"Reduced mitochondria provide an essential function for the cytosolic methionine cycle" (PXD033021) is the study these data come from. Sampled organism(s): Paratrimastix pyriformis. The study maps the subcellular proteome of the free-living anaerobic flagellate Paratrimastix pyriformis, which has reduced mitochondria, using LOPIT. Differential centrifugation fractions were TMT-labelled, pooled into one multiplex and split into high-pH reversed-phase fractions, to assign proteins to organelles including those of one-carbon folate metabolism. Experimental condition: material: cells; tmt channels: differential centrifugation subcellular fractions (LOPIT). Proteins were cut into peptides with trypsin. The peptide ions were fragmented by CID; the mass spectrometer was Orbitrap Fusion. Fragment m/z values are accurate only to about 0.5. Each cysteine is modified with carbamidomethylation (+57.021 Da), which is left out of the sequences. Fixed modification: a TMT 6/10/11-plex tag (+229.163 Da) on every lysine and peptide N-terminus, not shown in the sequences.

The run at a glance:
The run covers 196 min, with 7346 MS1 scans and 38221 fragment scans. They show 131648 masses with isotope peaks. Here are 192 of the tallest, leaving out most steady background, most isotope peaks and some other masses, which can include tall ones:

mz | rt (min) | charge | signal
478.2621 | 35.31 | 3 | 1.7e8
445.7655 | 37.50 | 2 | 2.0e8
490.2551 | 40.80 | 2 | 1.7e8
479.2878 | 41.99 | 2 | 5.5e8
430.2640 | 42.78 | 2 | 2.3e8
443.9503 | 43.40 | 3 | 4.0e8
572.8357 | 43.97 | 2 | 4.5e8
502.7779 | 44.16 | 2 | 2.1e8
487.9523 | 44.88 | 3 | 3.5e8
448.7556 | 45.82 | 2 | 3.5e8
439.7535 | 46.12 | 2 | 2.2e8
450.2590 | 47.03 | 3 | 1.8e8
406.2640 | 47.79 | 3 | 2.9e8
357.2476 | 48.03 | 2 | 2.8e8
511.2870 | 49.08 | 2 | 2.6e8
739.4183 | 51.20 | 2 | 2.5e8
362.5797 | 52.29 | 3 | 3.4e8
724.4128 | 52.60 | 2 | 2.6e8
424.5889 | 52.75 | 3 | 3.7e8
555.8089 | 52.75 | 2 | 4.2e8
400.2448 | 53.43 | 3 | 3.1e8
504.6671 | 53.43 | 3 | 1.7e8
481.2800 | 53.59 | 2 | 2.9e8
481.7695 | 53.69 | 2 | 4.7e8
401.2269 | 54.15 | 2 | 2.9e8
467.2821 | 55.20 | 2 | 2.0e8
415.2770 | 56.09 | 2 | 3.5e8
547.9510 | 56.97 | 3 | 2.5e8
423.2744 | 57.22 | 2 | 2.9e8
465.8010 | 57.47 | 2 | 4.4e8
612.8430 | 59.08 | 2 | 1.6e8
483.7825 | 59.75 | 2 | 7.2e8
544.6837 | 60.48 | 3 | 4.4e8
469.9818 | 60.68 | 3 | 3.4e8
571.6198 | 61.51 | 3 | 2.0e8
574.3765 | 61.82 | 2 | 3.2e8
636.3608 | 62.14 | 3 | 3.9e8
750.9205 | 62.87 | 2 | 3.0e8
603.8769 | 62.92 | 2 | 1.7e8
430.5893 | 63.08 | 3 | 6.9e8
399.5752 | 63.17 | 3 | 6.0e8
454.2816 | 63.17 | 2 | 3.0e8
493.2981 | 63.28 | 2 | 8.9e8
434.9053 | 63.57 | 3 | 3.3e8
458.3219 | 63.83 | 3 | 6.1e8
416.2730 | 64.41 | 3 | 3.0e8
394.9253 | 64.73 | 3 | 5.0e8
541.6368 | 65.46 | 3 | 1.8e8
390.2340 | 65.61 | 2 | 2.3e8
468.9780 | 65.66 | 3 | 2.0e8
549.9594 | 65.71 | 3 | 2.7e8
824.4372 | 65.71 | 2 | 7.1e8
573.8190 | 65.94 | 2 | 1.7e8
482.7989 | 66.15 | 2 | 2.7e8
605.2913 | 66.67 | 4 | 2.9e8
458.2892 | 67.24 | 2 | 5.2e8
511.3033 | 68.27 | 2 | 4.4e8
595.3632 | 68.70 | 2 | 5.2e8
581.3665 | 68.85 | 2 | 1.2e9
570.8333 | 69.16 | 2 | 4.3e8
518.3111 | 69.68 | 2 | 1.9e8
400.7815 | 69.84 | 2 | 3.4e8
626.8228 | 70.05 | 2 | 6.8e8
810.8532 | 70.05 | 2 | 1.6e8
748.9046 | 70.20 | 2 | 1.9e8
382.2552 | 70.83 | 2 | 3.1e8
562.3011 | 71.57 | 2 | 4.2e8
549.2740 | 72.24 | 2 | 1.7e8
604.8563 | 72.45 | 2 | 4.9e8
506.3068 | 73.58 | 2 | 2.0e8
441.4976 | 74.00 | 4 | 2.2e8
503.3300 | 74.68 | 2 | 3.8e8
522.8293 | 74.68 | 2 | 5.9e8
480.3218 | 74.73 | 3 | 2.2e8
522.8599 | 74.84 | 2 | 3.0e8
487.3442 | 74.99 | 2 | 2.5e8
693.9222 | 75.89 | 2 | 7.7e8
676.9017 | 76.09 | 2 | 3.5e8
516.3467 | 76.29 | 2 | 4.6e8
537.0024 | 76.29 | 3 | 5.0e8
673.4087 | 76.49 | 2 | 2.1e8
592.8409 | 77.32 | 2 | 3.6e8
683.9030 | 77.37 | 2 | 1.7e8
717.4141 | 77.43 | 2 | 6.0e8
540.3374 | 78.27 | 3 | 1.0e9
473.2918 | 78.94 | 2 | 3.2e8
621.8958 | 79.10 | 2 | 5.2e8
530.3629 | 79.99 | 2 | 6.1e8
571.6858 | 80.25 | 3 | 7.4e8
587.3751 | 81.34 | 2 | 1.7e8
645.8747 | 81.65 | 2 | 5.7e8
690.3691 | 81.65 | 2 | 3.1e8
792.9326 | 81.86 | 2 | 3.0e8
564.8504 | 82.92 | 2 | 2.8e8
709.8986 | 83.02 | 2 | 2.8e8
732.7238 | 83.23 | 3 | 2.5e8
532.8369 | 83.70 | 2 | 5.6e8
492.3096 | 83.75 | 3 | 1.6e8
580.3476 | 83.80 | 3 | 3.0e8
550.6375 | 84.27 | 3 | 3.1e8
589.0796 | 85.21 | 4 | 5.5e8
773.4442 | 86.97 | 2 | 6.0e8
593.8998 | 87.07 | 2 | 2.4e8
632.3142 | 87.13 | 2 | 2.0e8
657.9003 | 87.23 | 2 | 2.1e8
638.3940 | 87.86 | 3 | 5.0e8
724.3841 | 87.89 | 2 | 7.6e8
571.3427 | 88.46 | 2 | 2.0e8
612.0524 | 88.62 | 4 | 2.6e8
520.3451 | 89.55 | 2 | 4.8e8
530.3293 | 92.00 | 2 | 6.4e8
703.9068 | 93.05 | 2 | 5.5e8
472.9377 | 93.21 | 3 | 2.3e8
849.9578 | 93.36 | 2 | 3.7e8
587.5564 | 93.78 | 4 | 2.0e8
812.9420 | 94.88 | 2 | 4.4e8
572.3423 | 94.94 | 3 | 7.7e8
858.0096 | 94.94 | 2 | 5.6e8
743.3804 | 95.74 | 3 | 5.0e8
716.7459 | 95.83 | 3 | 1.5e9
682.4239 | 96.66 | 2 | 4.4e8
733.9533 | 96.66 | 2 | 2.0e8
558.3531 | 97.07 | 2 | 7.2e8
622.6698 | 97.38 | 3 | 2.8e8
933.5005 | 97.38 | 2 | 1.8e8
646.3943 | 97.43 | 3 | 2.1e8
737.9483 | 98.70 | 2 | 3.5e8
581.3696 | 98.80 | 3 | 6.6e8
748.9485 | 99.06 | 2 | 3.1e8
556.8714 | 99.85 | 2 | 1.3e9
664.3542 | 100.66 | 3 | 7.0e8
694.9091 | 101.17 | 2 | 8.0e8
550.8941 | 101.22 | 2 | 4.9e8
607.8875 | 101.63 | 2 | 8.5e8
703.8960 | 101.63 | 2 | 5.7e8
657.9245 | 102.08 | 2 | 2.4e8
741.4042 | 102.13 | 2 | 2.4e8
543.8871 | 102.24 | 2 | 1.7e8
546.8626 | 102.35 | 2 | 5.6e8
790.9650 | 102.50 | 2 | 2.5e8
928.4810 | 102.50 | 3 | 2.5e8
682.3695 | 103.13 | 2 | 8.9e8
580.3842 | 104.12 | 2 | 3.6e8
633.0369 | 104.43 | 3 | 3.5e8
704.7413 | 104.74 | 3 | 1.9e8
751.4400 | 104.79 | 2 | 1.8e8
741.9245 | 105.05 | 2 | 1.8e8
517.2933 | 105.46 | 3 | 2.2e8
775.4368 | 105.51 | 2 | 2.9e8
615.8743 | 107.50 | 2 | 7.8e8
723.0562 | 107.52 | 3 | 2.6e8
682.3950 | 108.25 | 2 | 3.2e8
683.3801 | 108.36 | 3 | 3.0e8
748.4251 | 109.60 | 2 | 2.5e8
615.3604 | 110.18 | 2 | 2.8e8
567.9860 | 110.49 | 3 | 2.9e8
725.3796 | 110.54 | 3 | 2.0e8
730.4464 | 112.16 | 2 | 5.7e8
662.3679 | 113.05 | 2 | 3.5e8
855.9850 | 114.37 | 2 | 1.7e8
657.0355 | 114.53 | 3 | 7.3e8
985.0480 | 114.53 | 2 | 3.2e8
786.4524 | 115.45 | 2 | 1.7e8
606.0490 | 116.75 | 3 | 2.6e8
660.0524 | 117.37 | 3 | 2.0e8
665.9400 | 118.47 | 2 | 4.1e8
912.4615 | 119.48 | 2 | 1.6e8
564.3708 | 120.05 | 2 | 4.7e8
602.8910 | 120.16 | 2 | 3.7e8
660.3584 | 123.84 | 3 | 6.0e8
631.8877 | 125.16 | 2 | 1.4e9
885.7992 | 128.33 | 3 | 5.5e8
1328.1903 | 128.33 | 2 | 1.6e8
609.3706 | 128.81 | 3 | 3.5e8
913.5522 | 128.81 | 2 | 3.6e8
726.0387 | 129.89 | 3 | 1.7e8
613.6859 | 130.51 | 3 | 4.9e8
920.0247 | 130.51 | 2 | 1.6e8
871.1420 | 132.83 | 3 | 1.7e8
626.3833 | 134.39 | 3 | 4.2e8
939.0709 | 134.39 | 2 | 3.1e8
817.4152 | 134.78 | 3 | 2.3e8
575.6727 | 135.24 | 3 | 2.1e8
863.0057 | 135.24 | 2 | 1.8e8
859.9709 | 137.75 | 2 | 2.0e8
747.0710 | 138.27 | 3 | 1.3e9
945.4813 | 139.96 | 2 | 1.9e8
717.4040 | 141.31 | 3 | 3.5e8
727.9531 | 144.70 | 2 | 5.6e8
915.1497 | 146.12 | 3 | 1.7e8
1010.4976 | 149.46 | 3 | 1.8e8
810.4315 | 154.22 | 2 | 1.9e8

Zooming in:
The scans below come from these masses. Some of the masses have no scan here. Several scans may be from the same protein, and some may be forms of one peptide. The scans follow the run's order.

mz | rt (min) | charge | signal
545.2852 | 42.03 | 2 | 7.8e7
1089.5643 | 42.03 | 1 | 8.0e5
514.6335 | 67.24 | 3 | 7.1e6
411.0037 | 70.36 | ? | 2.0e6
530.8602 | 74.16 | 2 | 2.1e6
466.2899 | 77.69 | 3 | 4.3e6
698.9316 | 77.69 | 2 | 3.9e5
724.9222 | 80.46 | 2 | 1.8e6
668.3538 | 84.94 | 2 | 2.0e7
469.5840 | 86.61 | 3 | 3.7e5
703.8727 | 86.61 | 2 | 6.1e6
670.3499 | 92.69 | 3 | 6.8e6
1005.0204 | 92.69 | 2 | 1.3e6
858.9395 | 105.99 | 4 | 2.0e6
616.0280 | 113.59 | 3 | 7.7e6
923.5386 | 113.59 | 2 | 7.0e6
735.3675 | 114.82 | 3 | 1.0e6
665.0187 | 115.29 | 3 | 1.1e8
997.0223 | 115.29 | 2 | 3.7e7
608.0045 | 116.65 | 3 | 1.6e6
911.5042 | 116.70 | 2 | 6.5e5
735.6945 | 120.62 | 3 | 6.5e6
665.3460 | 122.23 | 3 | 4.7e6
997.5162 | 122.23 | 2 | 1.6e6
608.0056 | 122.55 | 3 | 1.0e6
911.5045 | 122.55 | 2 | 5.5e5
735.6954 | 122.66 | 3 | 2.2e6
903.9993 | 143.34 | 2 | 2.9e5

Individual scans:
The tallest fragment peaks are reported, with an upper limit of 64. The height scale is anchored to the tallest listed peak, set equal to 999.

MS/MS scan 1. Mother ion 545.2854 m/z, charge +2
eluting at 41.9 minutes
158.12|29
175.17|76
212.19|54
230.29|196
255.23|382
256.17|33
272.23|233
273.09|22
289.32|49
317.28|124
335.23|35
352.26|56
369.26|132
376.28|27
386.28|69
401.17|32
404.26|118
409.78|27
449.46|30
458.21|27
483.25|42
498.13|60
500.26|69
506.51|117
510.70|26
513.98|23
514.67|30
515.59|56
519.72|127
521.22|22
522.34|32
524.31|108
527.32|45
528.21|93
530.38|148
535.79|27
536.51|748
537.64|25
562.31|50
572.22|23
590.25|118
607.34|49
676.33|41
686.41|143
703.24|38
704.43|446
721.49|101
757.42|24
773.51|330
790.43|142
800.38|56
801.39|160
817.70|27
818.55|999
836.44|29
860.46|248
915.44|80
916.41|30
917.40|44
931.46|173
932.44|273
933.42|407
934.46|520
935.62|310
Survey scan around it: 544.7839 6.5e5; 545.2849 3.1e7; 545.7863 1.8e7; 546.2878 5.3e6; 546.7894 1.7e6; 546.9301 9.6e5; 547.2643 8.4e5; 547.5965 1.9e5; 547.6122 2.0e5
Putative peptide: SSWNNPR [99%]
Labelled peaks:
y1-NH3: 158.12
y1: 175.17
y2-NH3: 255.23
y2: 272.23
a1: 289.32
b1: 317.28
y3-NH3: 369.26
a2: 376.28
b2: 404.26
y4-NH3: 483.25
y4: 500.26
parent-H2O²⁺: 536.51
a3: 562.31
b3: 590.25
y5: 686.41
b4: 704.43
y6: 773.51
a5: 790.43
b5-H2O: 800.38
b5-NH3: 801.39
b5: 818.55
b6: 915.44
b6 13C: 916.41

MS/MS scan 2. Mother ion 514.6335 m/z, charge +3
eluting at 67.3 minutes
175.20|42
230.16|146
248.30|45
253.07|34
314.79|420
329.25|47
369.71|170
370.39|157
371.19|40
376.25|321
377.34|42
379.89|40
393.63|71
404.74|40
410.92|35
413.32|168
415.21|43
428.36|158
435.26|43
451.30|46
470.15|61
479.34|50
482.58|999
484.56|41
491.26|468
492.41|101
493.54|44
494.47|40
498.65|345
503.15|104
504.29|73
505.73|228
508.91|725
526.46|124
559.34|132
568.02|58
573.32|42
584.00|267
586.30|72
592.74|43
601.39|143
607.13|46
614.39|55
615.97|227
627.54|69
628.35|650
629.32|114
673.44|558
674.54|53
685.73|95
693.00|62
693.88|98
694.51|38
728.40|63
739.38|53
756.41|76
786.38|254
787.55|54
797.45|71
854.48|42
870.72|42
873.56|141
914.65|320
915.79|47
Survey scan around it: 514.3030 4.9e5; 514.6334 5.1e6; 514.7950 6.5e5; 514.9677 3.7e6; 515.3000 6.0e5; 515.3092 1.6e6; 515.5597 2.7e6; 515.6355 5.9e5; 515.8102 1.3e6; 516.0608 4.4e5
Putative peptide: VVMNIQHDK [99%]
Labelled peaks:
y3²⁺: 314.79
b1: 329.25
y4-H2O²⁺: 369.71
y1: 376.25
y1 13C: 377.34
b2: 428.36
y5²⁺: 435.26
y2: 491.26
parent-H2O³⁺: 508.91
b7²⁺: 526.46
b3: 559.34
b8²⁺: 584.00
y3: 628.35
y3 13C: 629.32
b4: 673.44
b4 13C: 674.54
y4-NH3: 739.38
y4: 756.41
b5: 786.38
b5 13C: 787.55
b6: 914.65
b6 13C: 915.79

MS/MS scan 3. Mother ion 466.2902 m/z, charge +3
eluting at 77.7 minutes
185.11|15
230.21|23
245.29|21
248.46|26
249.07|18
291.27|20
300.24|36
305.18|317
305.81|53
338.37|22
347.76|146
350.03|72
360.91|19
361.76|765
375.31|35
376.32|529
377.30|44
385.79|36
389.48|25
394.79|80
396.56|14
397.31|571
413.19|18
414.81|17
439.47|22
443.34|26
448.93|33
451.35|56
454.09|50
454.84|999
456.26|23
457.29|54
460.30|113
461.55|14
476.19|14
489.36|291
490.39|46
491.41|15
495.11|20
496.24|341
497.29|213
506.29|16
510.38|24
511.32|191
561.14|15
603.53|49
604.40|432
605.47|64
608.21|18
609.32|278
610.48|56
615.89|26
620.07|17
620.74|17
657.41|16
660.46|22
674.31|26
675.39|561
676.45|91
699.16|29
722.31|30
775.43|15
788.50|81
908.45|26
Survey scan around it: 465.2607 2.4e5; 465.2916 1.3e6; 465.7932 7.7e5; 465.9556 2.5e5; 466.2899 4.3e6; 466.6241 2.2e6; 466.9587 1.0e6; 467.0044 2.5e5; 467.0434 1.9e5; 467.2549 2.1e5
Putative peptide: EHILADIK [99%]
Labelled peaks:
y2²⁺: 245.29
b3²⁺: 305.18
y4²⁺: 338.37
b4²⁺: 361.76
y1: 376.32
y1 13C: 377.30
y5-H2O²⁺: 385.79
y5²⁺: 394.79
b5²⁺: 397.31
y6²⁺: 451.35
b6²⁺: 454.84
parent-H2O³⁺: 460.30
y2: 489.36
y2 13C: 490.39
b2: 496.24
y3: 604.40
y3 13C: 605.47
b3: 609.32
b3 13C: 610.48
y4: 675.39
y4 13C: 676.45
y5: 788.50
b6: 908.45

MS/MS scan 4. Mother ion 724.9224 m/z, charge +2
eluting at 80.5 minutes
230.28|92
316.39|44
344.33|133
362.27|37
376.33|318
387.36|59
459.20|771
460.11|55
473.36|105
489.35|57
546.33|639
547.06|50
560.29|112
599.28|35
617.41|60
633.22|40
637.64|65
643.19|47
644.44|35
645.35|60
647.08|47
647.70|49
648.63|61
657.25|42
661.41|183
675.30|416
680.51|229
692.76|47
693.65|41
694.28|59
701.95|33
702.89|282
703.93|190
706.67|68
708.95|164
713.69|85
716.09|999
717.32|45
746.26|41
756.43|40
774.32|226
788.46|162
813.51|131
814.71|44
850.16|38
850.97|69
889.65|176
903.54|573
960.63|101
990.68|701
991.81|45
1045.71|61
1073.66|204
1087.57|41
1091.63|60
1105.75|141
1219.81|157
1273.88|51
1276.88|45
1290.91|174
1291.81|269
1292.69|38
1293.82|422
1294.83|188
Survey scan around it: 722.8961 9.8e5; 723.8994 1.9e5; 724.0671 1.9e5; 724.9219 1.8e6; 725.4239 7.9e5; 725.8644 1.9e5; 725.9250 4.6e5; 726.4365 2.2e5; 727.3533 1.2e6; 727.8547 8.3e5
Putative peptide: NDTTIEGLK [99%]
Labelled peaks:
a1: 316.39
b1: 344.33
y1: 376.33
b2: 459.20
b2 13C: 460.11
y2: 489.35
y3: 546.33
b3: 560.29
b4-NH3: 644.44
b4: 661.41
y4: 675.30
parent-H2O²⁺: 716.09
b5-H2O: 756.43
b5: 774.32
y5: 788.46
y6: 889.65
b6: 903.54
b7: 960.63
y7: 990.68
y7 13C: 991.81
a8: 1045.71
b8: 1073.66
y8-H2O: 1087.57
y8: 1105.75

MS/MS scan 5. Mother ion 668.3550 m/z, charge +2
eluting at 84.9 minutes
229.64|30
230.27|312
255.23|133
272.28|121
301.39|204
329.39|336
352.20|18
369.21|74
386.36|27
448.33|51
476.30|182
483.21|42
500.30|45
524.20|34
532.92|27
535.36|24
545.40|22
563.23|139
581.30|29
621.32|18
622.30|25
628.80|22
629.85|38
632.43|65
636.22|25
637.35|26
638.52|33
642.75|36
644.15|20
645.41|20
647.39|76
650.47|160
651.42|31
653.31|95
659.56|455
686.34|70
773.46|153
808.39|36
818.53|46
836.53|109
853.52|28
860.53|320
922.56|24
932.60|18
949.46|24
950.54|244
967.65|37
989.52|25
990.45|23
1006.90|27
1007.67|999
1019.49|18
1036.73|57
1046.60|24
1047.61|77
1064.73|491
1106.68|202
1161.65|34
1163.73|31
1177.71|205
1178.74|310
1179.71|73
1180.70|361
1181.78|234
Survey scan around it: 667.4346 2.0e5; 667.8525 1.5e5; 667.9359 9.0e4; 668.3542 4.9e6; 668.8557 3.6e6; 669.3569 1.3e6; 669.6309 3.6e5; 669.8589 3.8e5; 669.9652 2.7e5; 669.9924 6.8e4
Relative to scan 1, this peptide measures about 246.14 Da heavier. Shared peaks include scan 1's y2, y4, y5 and y6. Shifted by that mass: scan 1's b2 to 650.47 (b4 here), b3 to 836.53 (b5 here), b4 to 950.54 (b6 here), b5 to 1064.73 (b7 here), b6 to 1161.65 (b8 here).
Putative peptide: VFSSWNNPR [99%]
Labelled peaks:
y2-NH3: 255.23
y2: 272.28
a1: 301.39
b1: 329.39
y3-NH3: 369.21
y3: 386.36
a2: 448.33
b2: 476.30
y4: 500.30
a3: 535.36
b3-H2O: 545.40
b4-H2O: 632.43
b4: 650.47
b4 13C: 651.42
parent-H2O²⁺: 659.56
y5: 686.34
y6: 773.46
b5-H2O: 818.53
b5: 836.53
y7: 860.53
a6: 922.56
b6-H2O: 932.60
b6: 950.54
y8-H2O: 989.52
y8: 1007.67
a7: 1036.73
b7-H2O: 1046.60
b7-NH3: 1047.61
b7: 1064.73
b8: 1161.65

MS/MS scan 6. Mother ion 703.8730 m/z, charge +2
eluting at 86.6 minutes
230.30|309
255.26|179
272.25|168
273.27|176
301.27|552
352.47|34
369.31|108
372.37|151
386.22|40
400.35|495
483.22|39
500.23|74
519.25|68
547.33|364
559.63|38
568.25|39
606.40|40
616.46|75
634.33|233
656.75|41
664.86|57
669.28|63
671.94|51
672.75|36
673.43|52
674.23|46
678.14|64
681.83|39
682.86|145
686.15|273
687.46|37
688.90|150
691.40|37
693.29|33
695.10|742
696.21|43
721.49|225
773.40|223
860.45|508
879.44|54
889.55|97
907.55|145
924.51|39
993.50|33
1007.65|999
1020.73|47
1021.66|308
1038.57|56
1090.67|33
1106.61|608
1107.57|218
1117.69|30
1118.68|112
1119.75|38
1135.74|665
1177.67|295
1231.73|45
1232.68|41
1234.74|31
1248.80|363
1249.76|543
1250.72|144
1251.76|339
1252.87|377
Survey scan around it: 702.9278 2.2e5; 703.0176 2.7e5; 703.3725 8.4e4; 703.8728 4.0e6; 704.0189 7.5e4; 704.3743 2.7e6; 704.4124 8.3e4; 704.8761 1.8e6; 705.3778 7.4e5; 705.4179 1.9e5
Relative to scan 5, the neutral mass is about 71.04 Da heavier. Shared peaks include that scan's y2, y3, y4, y6, y7 and y8. Moved by the same mass: scan 5's b1 to 400.35 (b2 here), b2 to 547.33 (b3 here), b4 to 721.49 (b5 here), b5 to 907.55 (b6 here), b6 to 1021.66 (b7 here).
Putative peptide: AVFSSWNNPR [99%]
Labelled peaks:
y2-NH3: 255.26
y2: 272.25
a1: 273.27
b1: 301.27
y3-NH3: 369.31
a2: 372.37
y3: 386.22
b2: 400.35
y4-NH3: 483.22
y4: 500.23
b3: 547.33
a4: 606.40
b4-H2O: 616.46
b4: 634.33
parent-H2O²⁺: 695.10
b5: 721.49
y6: 773.40
y7: 860.45
b6-H2O: 889.55
b6: 907.55
y8: 1007.65
b7: 1021.66
y9: 1106.61
y9 13C: 1107.57
b8-H2O: 1117.69
b8-NH3: 1118.68
b8-NH3 13C: 1119.75
b8: 1135.74
b9: 1232.68

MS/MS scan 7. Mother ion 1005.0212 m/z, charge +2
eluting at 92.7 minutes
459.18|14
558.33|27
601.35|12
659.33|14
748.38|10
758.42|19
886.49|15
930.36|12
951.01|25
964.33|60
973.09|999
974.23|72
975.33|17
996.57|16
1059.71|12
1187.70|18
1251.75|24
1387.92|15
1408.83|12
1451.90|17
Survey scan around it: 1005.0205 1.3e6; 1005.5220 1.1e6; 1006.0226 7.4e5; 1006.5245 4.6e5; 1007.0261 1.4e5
Putative peptide: GTAVTVQEM(ox)VFGNTGPR [90%]
Labelled peaks:
b4: 558.33
y6: 601.35
y7: 748.38
y11: 1251.75
b11: 1408.83

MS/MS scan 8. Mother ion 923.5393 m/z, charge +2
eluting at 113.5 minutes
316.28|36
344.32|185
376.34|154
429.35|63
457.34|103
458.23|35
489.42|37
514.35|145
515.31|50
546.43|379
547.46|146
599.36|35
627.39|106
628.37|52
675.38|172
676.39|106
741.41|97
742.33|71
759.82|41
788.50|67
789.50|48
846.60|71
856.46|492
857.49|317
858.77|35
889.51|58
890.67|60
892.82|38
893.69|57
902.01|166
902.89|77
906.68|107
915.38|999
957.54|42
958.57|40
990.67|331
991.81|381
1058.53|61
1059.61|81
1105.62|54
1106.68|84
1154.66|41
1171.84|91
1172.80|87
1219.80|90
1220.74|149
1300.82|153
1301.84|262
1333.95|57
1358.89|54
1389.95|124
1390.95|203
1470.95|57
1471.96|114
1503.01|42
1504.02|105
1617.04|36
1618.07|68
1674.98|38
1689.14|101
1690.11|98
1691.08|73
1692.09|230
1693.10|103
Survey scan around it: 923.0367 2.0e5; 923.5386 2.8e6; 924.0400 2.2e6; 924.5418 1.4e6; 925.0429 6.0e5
Relative to scan 4, this peptide measures about 397.23 Da heavier. The peaks in common include that scan's y1, y2, y3, y4, y5, y6, y7 and y8. Shifted by that mass: scan 4's b2 to 856.46 (b6 here), b3 to 957.54 (b7 here), b4 to 1058.53 (b8 here), b5 to 1171.84 (b9 here), b6 to 1300.82 (b10 here).
Putative peptide: NLGLNDTTIEGLK [99%]
Labelled peaks:
a1: 316.28
b1: 344.32
y1: 376.34
a2: 429.35
b2: 457.34
b2 13C: 458.23
y2: 489.42
b3: 514.35
b3 13C: 515.31
y3: 546.43
y3 13C: 547.46
a4: 599.36
b4: 627.39
b4 13C: 628.37
y4: 675.38
b5: 741.41
y5: 788.50
b6: 856.46
b6 13C: 857.49
y6: 889.51
parent-NH3²⁺: 915.38
b7: 957.54
y7: 990.67
b8: 1058.53
y8: 1105.62
b9-NH3: 1154.66
b9: 1171.84
y9: 1219.80
b10: 1300.82
y11: 1389.95
b12: 1470.95
y12: 1503.01

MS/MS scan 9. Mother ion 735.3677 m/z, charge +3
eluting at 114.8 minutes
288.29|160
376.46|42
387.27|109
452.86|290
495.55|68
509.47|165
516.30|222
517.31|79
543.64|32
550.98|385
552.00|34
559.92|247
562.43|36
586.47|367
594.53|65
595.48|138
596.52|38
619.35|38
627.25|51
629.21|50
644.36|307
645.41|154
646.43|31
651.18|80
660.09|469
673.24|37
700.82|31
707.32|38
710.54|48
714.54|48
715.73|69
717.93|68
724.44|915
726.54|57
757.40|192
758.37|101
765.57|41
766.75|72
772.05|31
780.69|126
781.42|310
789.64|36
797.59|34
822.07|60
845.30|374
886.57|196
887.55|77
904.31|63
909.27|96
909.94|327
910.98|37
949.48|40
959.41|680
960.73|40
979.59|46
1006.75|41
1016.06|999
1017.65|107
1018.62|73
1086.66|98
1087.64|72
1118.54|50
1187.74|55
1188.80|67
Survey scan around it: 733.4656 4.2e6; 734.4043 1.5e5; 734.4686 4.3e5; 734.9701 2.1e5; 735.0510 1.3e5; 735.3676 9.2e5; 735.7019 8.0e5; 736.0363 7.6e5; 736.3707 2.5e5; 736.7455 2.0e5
Putative peptide: HFDCDLTAEELQEVIR [99%]
Labelled peaks:
y2: 288.29
y3: 387.27
b5²⁺: 452.86
b6²⁺: 509.47
y4: 516.30
y4 13C: 517.31
b7²⁺: 559.92
b8-H2O²⁺: 586.47
y10²⁺: 594.53
b8²⁺: 595.48
b3: 629.21
y5: 644.36
y5 13C: 645.41
y11²⁺ or b9-H2O²⁺: 651.18
b9²⁺: 660.09
b10²⁺: 724.44
y6: 757.40
y6 13C: 758.37
b11²⁺: 780.69
b12²⁺: 845.30
y7: 886.57
y7 13C: 887.55
b5: 904.31
b13²⁺: 909.27
b14²⁺: 959.41
b6: 1017.65
b6 13C: 1018.62
y9: 1086.66
y9 13C: 1087.64
b7: 1118.54
y10: 1187.74

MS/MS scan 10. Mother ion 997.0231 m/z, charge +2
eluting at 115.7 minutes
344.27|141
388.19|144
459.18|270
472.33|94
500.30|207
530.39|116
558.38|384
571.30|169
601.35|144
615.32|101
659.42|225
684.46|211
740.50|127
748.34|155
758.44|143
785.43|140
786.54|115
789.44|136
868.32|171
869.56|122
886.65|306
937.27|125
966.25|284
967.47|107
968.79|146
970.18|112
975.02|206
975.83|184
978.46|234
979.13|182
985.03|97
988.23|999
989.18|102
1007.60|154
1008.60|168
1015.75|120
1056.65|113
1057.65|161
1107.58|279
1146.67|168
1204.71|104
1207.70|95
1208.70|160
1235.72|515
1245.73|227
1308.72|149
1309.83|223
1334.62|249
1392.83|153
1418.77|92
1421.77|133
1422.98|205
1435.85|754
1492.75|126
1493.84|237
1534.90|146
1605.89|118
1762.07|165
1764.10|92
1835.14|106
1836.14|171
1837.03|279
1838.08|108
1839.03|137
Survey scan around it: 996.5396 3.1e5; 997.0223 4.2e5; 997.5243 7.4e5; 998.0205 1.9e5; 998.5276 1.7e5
Compared with scan 7, the neutral mass is about 16.00 Da lighter. The peaks in common include that scan's b4, y6 and y7. Moved by the same mass: that scan's b11 to 1392.83, y11 to 1235.72.
Putative peptide: GTAVTVQEMVFGNTGPR [99%]
Labelled peaks:
b2: 388.19
b3: 459.18
a4: 530.39
b4: 558.38
y6: 601.35
b5: 659.42
b6-H2O: 740.50
y7: 748.34
b6: 758.44
b7: 886.65
y9: 978.46
parent-H2O²⁺: 988.23
b8: 1015.75
y10: 1107.58
b9: 1146.67
y11: 1235.72
b10: 1245.73
y12: 1334.62
b11: 1392.83
y13-NH3: 1418.77
y13: 1435.85
y14: 1534.90
y15: 1605.89

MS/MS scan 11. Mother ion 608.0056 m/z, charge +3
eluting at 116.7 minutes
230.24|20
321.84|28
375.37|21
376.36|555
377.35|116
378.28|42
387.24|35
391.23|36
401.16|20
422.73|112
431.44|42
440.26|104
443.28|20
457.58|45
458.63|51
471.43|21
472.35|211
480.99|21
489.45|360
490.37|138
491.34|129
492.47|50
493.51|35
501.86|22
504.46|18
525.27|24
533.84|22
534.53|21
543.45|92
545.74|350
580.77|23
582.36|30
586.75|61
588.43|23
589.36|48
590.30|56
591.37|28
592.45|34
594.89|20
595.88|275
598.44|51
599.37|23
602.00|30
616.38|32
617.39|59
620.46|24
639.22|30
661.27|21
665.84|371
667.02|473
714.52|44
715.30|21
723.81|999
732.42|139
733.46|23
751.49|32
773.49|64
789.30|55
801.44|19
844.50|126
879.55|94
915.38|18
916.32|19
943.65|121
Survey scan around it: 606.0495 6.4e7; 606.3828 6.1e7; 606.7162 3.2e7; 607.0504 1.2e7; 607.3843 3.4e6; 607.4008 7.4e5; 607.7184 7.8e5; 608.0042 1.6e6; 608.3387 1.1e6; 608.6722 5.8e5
Putative peptide: APFPMAVM(ox)DQLK [99%]
Labelled peaks:
y1: 376.36
y1 13C: 377.35
b6²⁺: 422.73
y5²⁺: 440.26
y2-H2O: 471.43
b7²⁺ or y2-NH3: 472.35
y2: 489.45
y2 13C: 490.37
b8²⁺: 545.74
y3: 617.39
y4-H2O: 714.52
b11²⁺: 723.81
y4: 732.42
y4 13C: 733.46
b5: 773.49
b6: 844.50
y5: 879.55
b7: 943.65

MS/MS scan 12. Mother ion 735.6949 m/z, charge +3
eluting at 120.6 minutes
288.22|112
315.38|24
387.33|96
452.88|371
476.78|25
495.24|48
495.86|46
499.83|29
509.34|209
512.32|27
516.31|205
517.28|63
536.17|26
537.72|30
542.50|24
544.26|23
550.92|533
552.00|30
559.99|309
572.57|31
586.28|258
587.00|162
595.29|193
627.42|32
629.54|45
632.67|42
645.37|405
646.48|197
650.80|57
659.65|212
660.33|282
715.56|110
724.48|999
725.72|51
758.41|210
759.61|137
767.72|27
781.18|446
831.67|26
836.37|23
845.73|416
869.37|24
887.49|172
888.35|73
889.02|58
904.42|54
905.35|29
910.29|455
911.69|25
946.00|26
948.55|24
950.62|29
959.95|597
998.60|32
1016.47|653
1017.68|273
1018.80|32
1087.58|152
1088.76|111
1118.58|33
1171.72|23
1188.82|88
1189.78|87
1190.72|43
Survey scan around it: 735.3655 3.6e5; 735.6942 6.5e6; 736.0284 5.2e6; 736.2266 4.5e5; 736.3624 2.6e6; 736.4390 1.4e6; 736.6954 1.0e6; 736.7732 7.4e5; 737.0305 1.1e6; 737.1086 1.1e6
Against scan 9, this peptide measures about 0.98 Da heavier. Shared peaks include that scan's b7²⁺, b9²⁺, b10²⁺, b11²⁺, b12²⁺, y2, y3 and y4.
Putative peptide: HFDCDLTAEELQ(deam)EVIR [99%]
Labelled peaks:
y2: 288.22
y3: 387.33
b5²⁺: 452.88
y4: 516.31
y4 13C: 517.28
y9²⁺: 544.26
b7²⁺: 559.99
b8²⁺ or y10²⁺: 595.29
y5-H2O: 627.42
y5: 645.37
y5 13C: 646.48
b9²⁺: 659.65
b10-H2O²⁺: 715.56
b10²⁺: 724.48
y6: 758.41
b11²⁺: 781.18
b12-H2O²⁺: 836.37
b12²⁺: 845.73
y7: 887.49
y7 13C: 888.35
b5: 904.42
b5 13C: 905.35
b13²⁺: 910.29
y8 or b15²⁺: 1016.47
y9: 1087.58
y9 13C: 1088.76
b7: 1118.58

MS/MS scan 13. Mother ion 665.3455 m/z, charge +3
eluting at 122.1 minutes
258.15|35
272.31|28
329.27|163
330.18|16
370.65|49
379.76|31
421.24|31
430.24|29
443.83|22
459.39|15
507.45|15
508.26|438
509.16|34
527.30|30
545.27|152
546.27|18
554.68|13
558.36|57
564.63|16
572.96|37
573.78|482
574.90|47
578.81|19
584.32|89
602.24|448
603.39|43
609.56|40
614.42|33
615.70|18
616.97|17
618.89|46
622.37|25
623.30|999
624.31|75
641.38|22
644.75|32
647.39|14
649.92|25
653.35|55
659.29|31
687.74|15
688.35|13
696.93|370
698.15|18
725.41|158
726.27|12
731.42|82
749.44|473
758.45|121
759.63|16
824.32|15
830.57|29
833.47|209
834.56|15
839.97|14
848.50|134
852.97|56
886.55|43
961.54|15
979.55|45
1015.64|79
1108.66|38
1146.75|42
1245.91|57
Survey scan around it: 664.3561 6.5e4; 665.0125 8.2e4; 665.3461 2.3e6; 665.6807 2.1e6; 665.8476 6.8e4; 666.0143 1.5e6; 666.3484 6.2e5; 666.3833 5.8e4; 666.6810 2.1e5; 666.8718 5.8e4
Relative to scan 10, the neutral mass is about 0.98 Da heavier. The peaks in common include that scan's b3, b4, b6, b7, b8 and b9.
Putative peptide: GTAVTVQEMVFGN(deam)TGPR [98%]
Labelled peaks:
y2: 272.31
y3: 329.27
y4: 430.24
b3: 459.39
b8²⁺: 508.26
y5-H2O: 527.30
y5: 545.27
y5 13C: 546.27
b4: 558.36
b9²⁺: 573.78
y6-H2O: 584.32
y6: 602.24
y6 13C: 603.39
b10-H2O²⁺: 614.42
y11²⁺: 618.89
b10²⁺: 623.30
b5-H2O: 641.38
b11²⁺: 696.93
b12²⁺: 725.41
y7-H2O: 731.42
y7: 749.44
b6: 758.45
b6 13C: 759.63
y8-H2O: 830.57
b14²⁺: 833.47
y8: 848.50
b15-H2O²⁺: 852.97
b7: 886.55
y9: 979.55
b8: 1015.64
y10: 1108.66
b9: 1146.75

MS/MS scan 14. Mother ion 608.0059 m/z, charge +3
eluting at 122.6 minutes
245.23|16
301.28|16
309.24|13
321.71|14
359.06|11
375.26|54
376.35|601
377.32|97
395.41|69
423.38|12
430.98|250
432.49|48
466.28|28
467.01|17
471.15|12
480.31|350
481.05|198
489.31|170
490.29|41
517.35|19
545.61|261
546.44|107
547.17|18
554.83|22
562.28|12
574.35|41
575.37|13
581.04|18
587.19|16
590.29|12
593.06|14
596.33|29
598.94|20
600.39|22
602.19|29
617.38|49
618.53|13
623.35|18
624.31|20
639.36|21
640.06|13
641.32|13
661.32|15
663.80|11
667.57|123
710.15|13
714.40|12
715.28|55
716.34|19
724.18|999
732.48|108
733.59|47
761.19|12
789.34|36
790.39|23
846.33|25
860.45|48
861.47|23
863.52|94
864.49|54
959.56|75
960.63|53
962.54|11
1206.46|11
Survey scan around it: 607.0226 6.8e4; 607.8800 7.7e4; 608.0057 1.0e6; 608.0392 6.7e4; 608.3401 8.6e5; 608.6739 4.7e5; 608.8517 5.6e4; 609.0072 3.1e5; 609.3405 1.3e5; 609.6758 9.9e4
The same precursor as scan 11, but 6 min later. A modification may sit on another residue here, which would move the fragments between the two sites. The peaks in common include scan 11's b11²⁺, y1, y2, y3 and y4.
Putative peptide: APFPM(ox)AVMDQLK [99%]
Labelled peaks:
y1: 376.35
y1 13C: 377.32
b6²⁺: 430.98
y5²⁺: 432.49
b7²⁺: 480.31
y2: 489.31
y2 13C: 490.29
y3-NH3: 600.39
parent-H2O³⁺: 602.19
y3: 617.38
y3 13C: 618.53
y9²⁺: 639.36
b10²⁺: 667.57
b11²⁺: 724.18
y4: 732.48
y4 13C: 733.59
b5: 789.34
b5 13C: 790.39
b6: 860.45
b6 13C: 861.47
y5: 863.52
y5 13C: 864.49
b7: 959.56
b7 13C: 960.63
y6: 962.54

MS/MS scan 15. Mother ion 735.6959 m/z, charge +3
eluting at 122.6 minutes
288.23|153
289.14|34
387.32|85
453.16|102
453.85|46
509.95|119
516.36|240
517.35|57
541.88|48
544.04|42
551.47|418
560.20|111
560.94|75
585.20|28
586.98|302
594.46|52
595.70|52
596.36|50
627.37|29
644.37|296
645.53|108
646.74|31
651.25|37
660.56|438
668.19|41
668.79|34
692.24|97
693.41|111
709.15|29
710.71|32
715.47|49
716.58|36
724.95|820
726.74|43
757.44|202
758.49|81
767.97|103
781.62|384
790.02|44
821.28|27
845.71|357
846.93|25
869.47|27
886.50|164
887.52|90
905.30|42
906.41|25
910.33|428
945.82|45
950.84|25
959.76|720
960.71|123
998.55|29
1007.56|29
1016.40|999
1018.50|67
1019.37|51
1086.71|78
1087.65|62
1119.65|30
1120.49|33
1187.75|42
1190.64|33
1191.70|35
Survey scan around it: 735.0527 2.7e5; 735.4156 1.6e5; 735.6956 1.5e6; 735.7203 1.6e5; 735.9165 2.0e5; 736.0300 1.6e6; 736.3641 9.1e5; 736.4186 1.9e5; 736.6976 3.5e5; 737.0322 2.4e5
Putative peptide: none found

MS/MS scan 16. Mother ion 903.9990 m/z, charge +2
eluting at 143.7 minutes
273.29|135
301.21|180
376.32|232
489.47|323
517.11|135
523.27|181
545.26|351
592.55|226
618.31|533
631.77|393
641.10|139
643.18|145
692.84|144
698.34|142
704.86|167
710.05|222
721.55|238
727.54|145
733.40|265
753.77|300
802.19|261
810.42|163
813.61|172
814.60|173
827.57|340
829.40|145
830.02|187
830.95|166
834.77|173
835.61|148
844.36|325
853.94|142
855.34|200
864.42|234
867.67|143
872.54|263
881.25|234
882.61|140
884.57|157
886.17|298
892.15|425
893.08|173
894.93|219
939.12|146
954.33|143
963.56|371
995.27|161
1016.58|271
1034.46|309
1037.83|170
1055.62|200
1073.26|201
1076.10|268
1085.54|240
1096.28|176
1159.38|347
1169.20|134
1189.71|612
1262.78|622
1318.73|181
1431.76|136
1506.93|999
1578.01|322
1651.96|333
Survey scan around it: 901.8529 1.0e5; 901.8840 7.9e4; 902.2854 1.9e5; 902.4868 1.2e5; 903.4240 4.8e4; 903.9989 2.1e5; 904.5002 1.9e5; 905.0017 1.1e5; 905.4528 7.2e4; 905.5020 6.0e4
Against scan 11, the neutral mass is about 15.01 Da lighter. Recurring here: scan 11's b6, y1 and y2. Moved by the same mass: scan 11's y5 to 864.42.
Putative peptide: APFPMAVMDQ(deam)LK [99%]
Labelled peaks:
a1: 273.29
b1: 301.21
y1: 376.32
y2: 489.47
b3: 545.26
y3: 618.31
y9²⁺: 631.77
y4: 733.40
y11²⁺: 753.77
b6: 844.36
y5: 864.42
parent-H2O²⁺: 894.93
y6: 963.56
y7-H2O: 1016.58
y7: 1034.46
b9: 1189.71
y9: 1262.78
b10: 1318.73
b11: 1431.76
y11: 1506.93

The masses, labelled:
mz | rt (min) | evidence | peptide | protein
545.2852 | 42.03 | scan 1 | SSWNNPR | PPDK
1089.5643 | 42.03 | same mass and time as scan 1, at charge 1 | SSWNNPR | PPDK
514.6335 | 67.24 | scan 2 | VVMNIQHDK | PPDK
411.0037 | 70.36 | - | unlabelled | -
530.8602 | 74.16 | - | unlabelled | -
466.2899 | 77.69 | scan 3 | EHILADIK | PPDK
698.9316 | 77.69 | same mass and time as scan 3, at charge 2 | EHILADIK | PPDK
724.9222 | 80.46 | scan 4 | NDTTIEGLK | PPDK
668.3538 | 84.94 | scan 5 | VFSSWNNPR | PPDK
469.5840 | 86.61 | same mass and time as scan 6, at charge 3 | AVFSSWNNPR | PPDK
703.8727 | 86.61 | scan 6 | AVFSSWNNPR | PPDK
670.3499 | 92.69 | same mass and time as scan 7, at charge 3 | GTAVTVQEM(ox)VFGNTGPR | PPDK
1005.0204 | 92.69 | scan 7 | GTAVTVQEM(ox)VFGNTGPR | PPDK
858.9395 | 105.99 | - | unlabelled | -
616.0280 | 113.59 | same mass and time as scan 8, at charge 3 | NLGLNDTTIEGLK | PPDK
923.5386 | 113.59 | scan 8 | NLGLNDTTIEGLK | PPDK
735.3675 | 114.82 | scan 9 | HFDCDLTAEELQEVIR | PPDK
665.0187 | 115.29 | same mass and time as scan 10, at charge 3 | GTAVTVQEMVFGNTGPR | PPDK
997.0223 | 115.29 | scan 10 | GTAVTVQEMVFGNTGPR | PPDK
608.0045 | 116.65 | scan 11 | APFPMAVM(ox)DQLK | PPDK
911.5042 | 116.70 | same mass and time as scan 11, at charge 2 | APFPMAVM(ox)DQLK | PPDK
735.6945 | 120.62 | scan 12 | HFDCDLTAEELQ(deam)EVIR | PPDK
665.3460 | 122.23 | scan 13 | GTAVTVQEMVFGN(deam)TGPR | PPDK
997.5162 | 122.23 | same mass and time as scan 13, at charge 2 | GTAVTVQEMVFGN(deam)TGPR | PPDK
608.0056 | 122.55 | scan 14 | APFPM(ox)AVMDQLK | PPDK
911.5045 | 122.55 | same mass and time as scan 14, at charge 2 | APFPM(ox)AVMDQLK | PPDK
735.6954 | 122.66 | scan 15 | unlabelled | -
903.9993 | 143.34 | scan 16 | APFPMAVMDQ(deam)LK | PPDK

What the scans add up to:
- Scans 1, 2, 3, 4, 5, 6, 7, 8, 9, 10, 11, 12, 13, 14 and 16: 10 peptides of Pyruvate, phosphate dikinase (PPDK, A0SNX6). These scans cover residues 103-115, 138-146, 148-155, 161-176, 188-199, 204-213 and 228-244 of its 878 residues.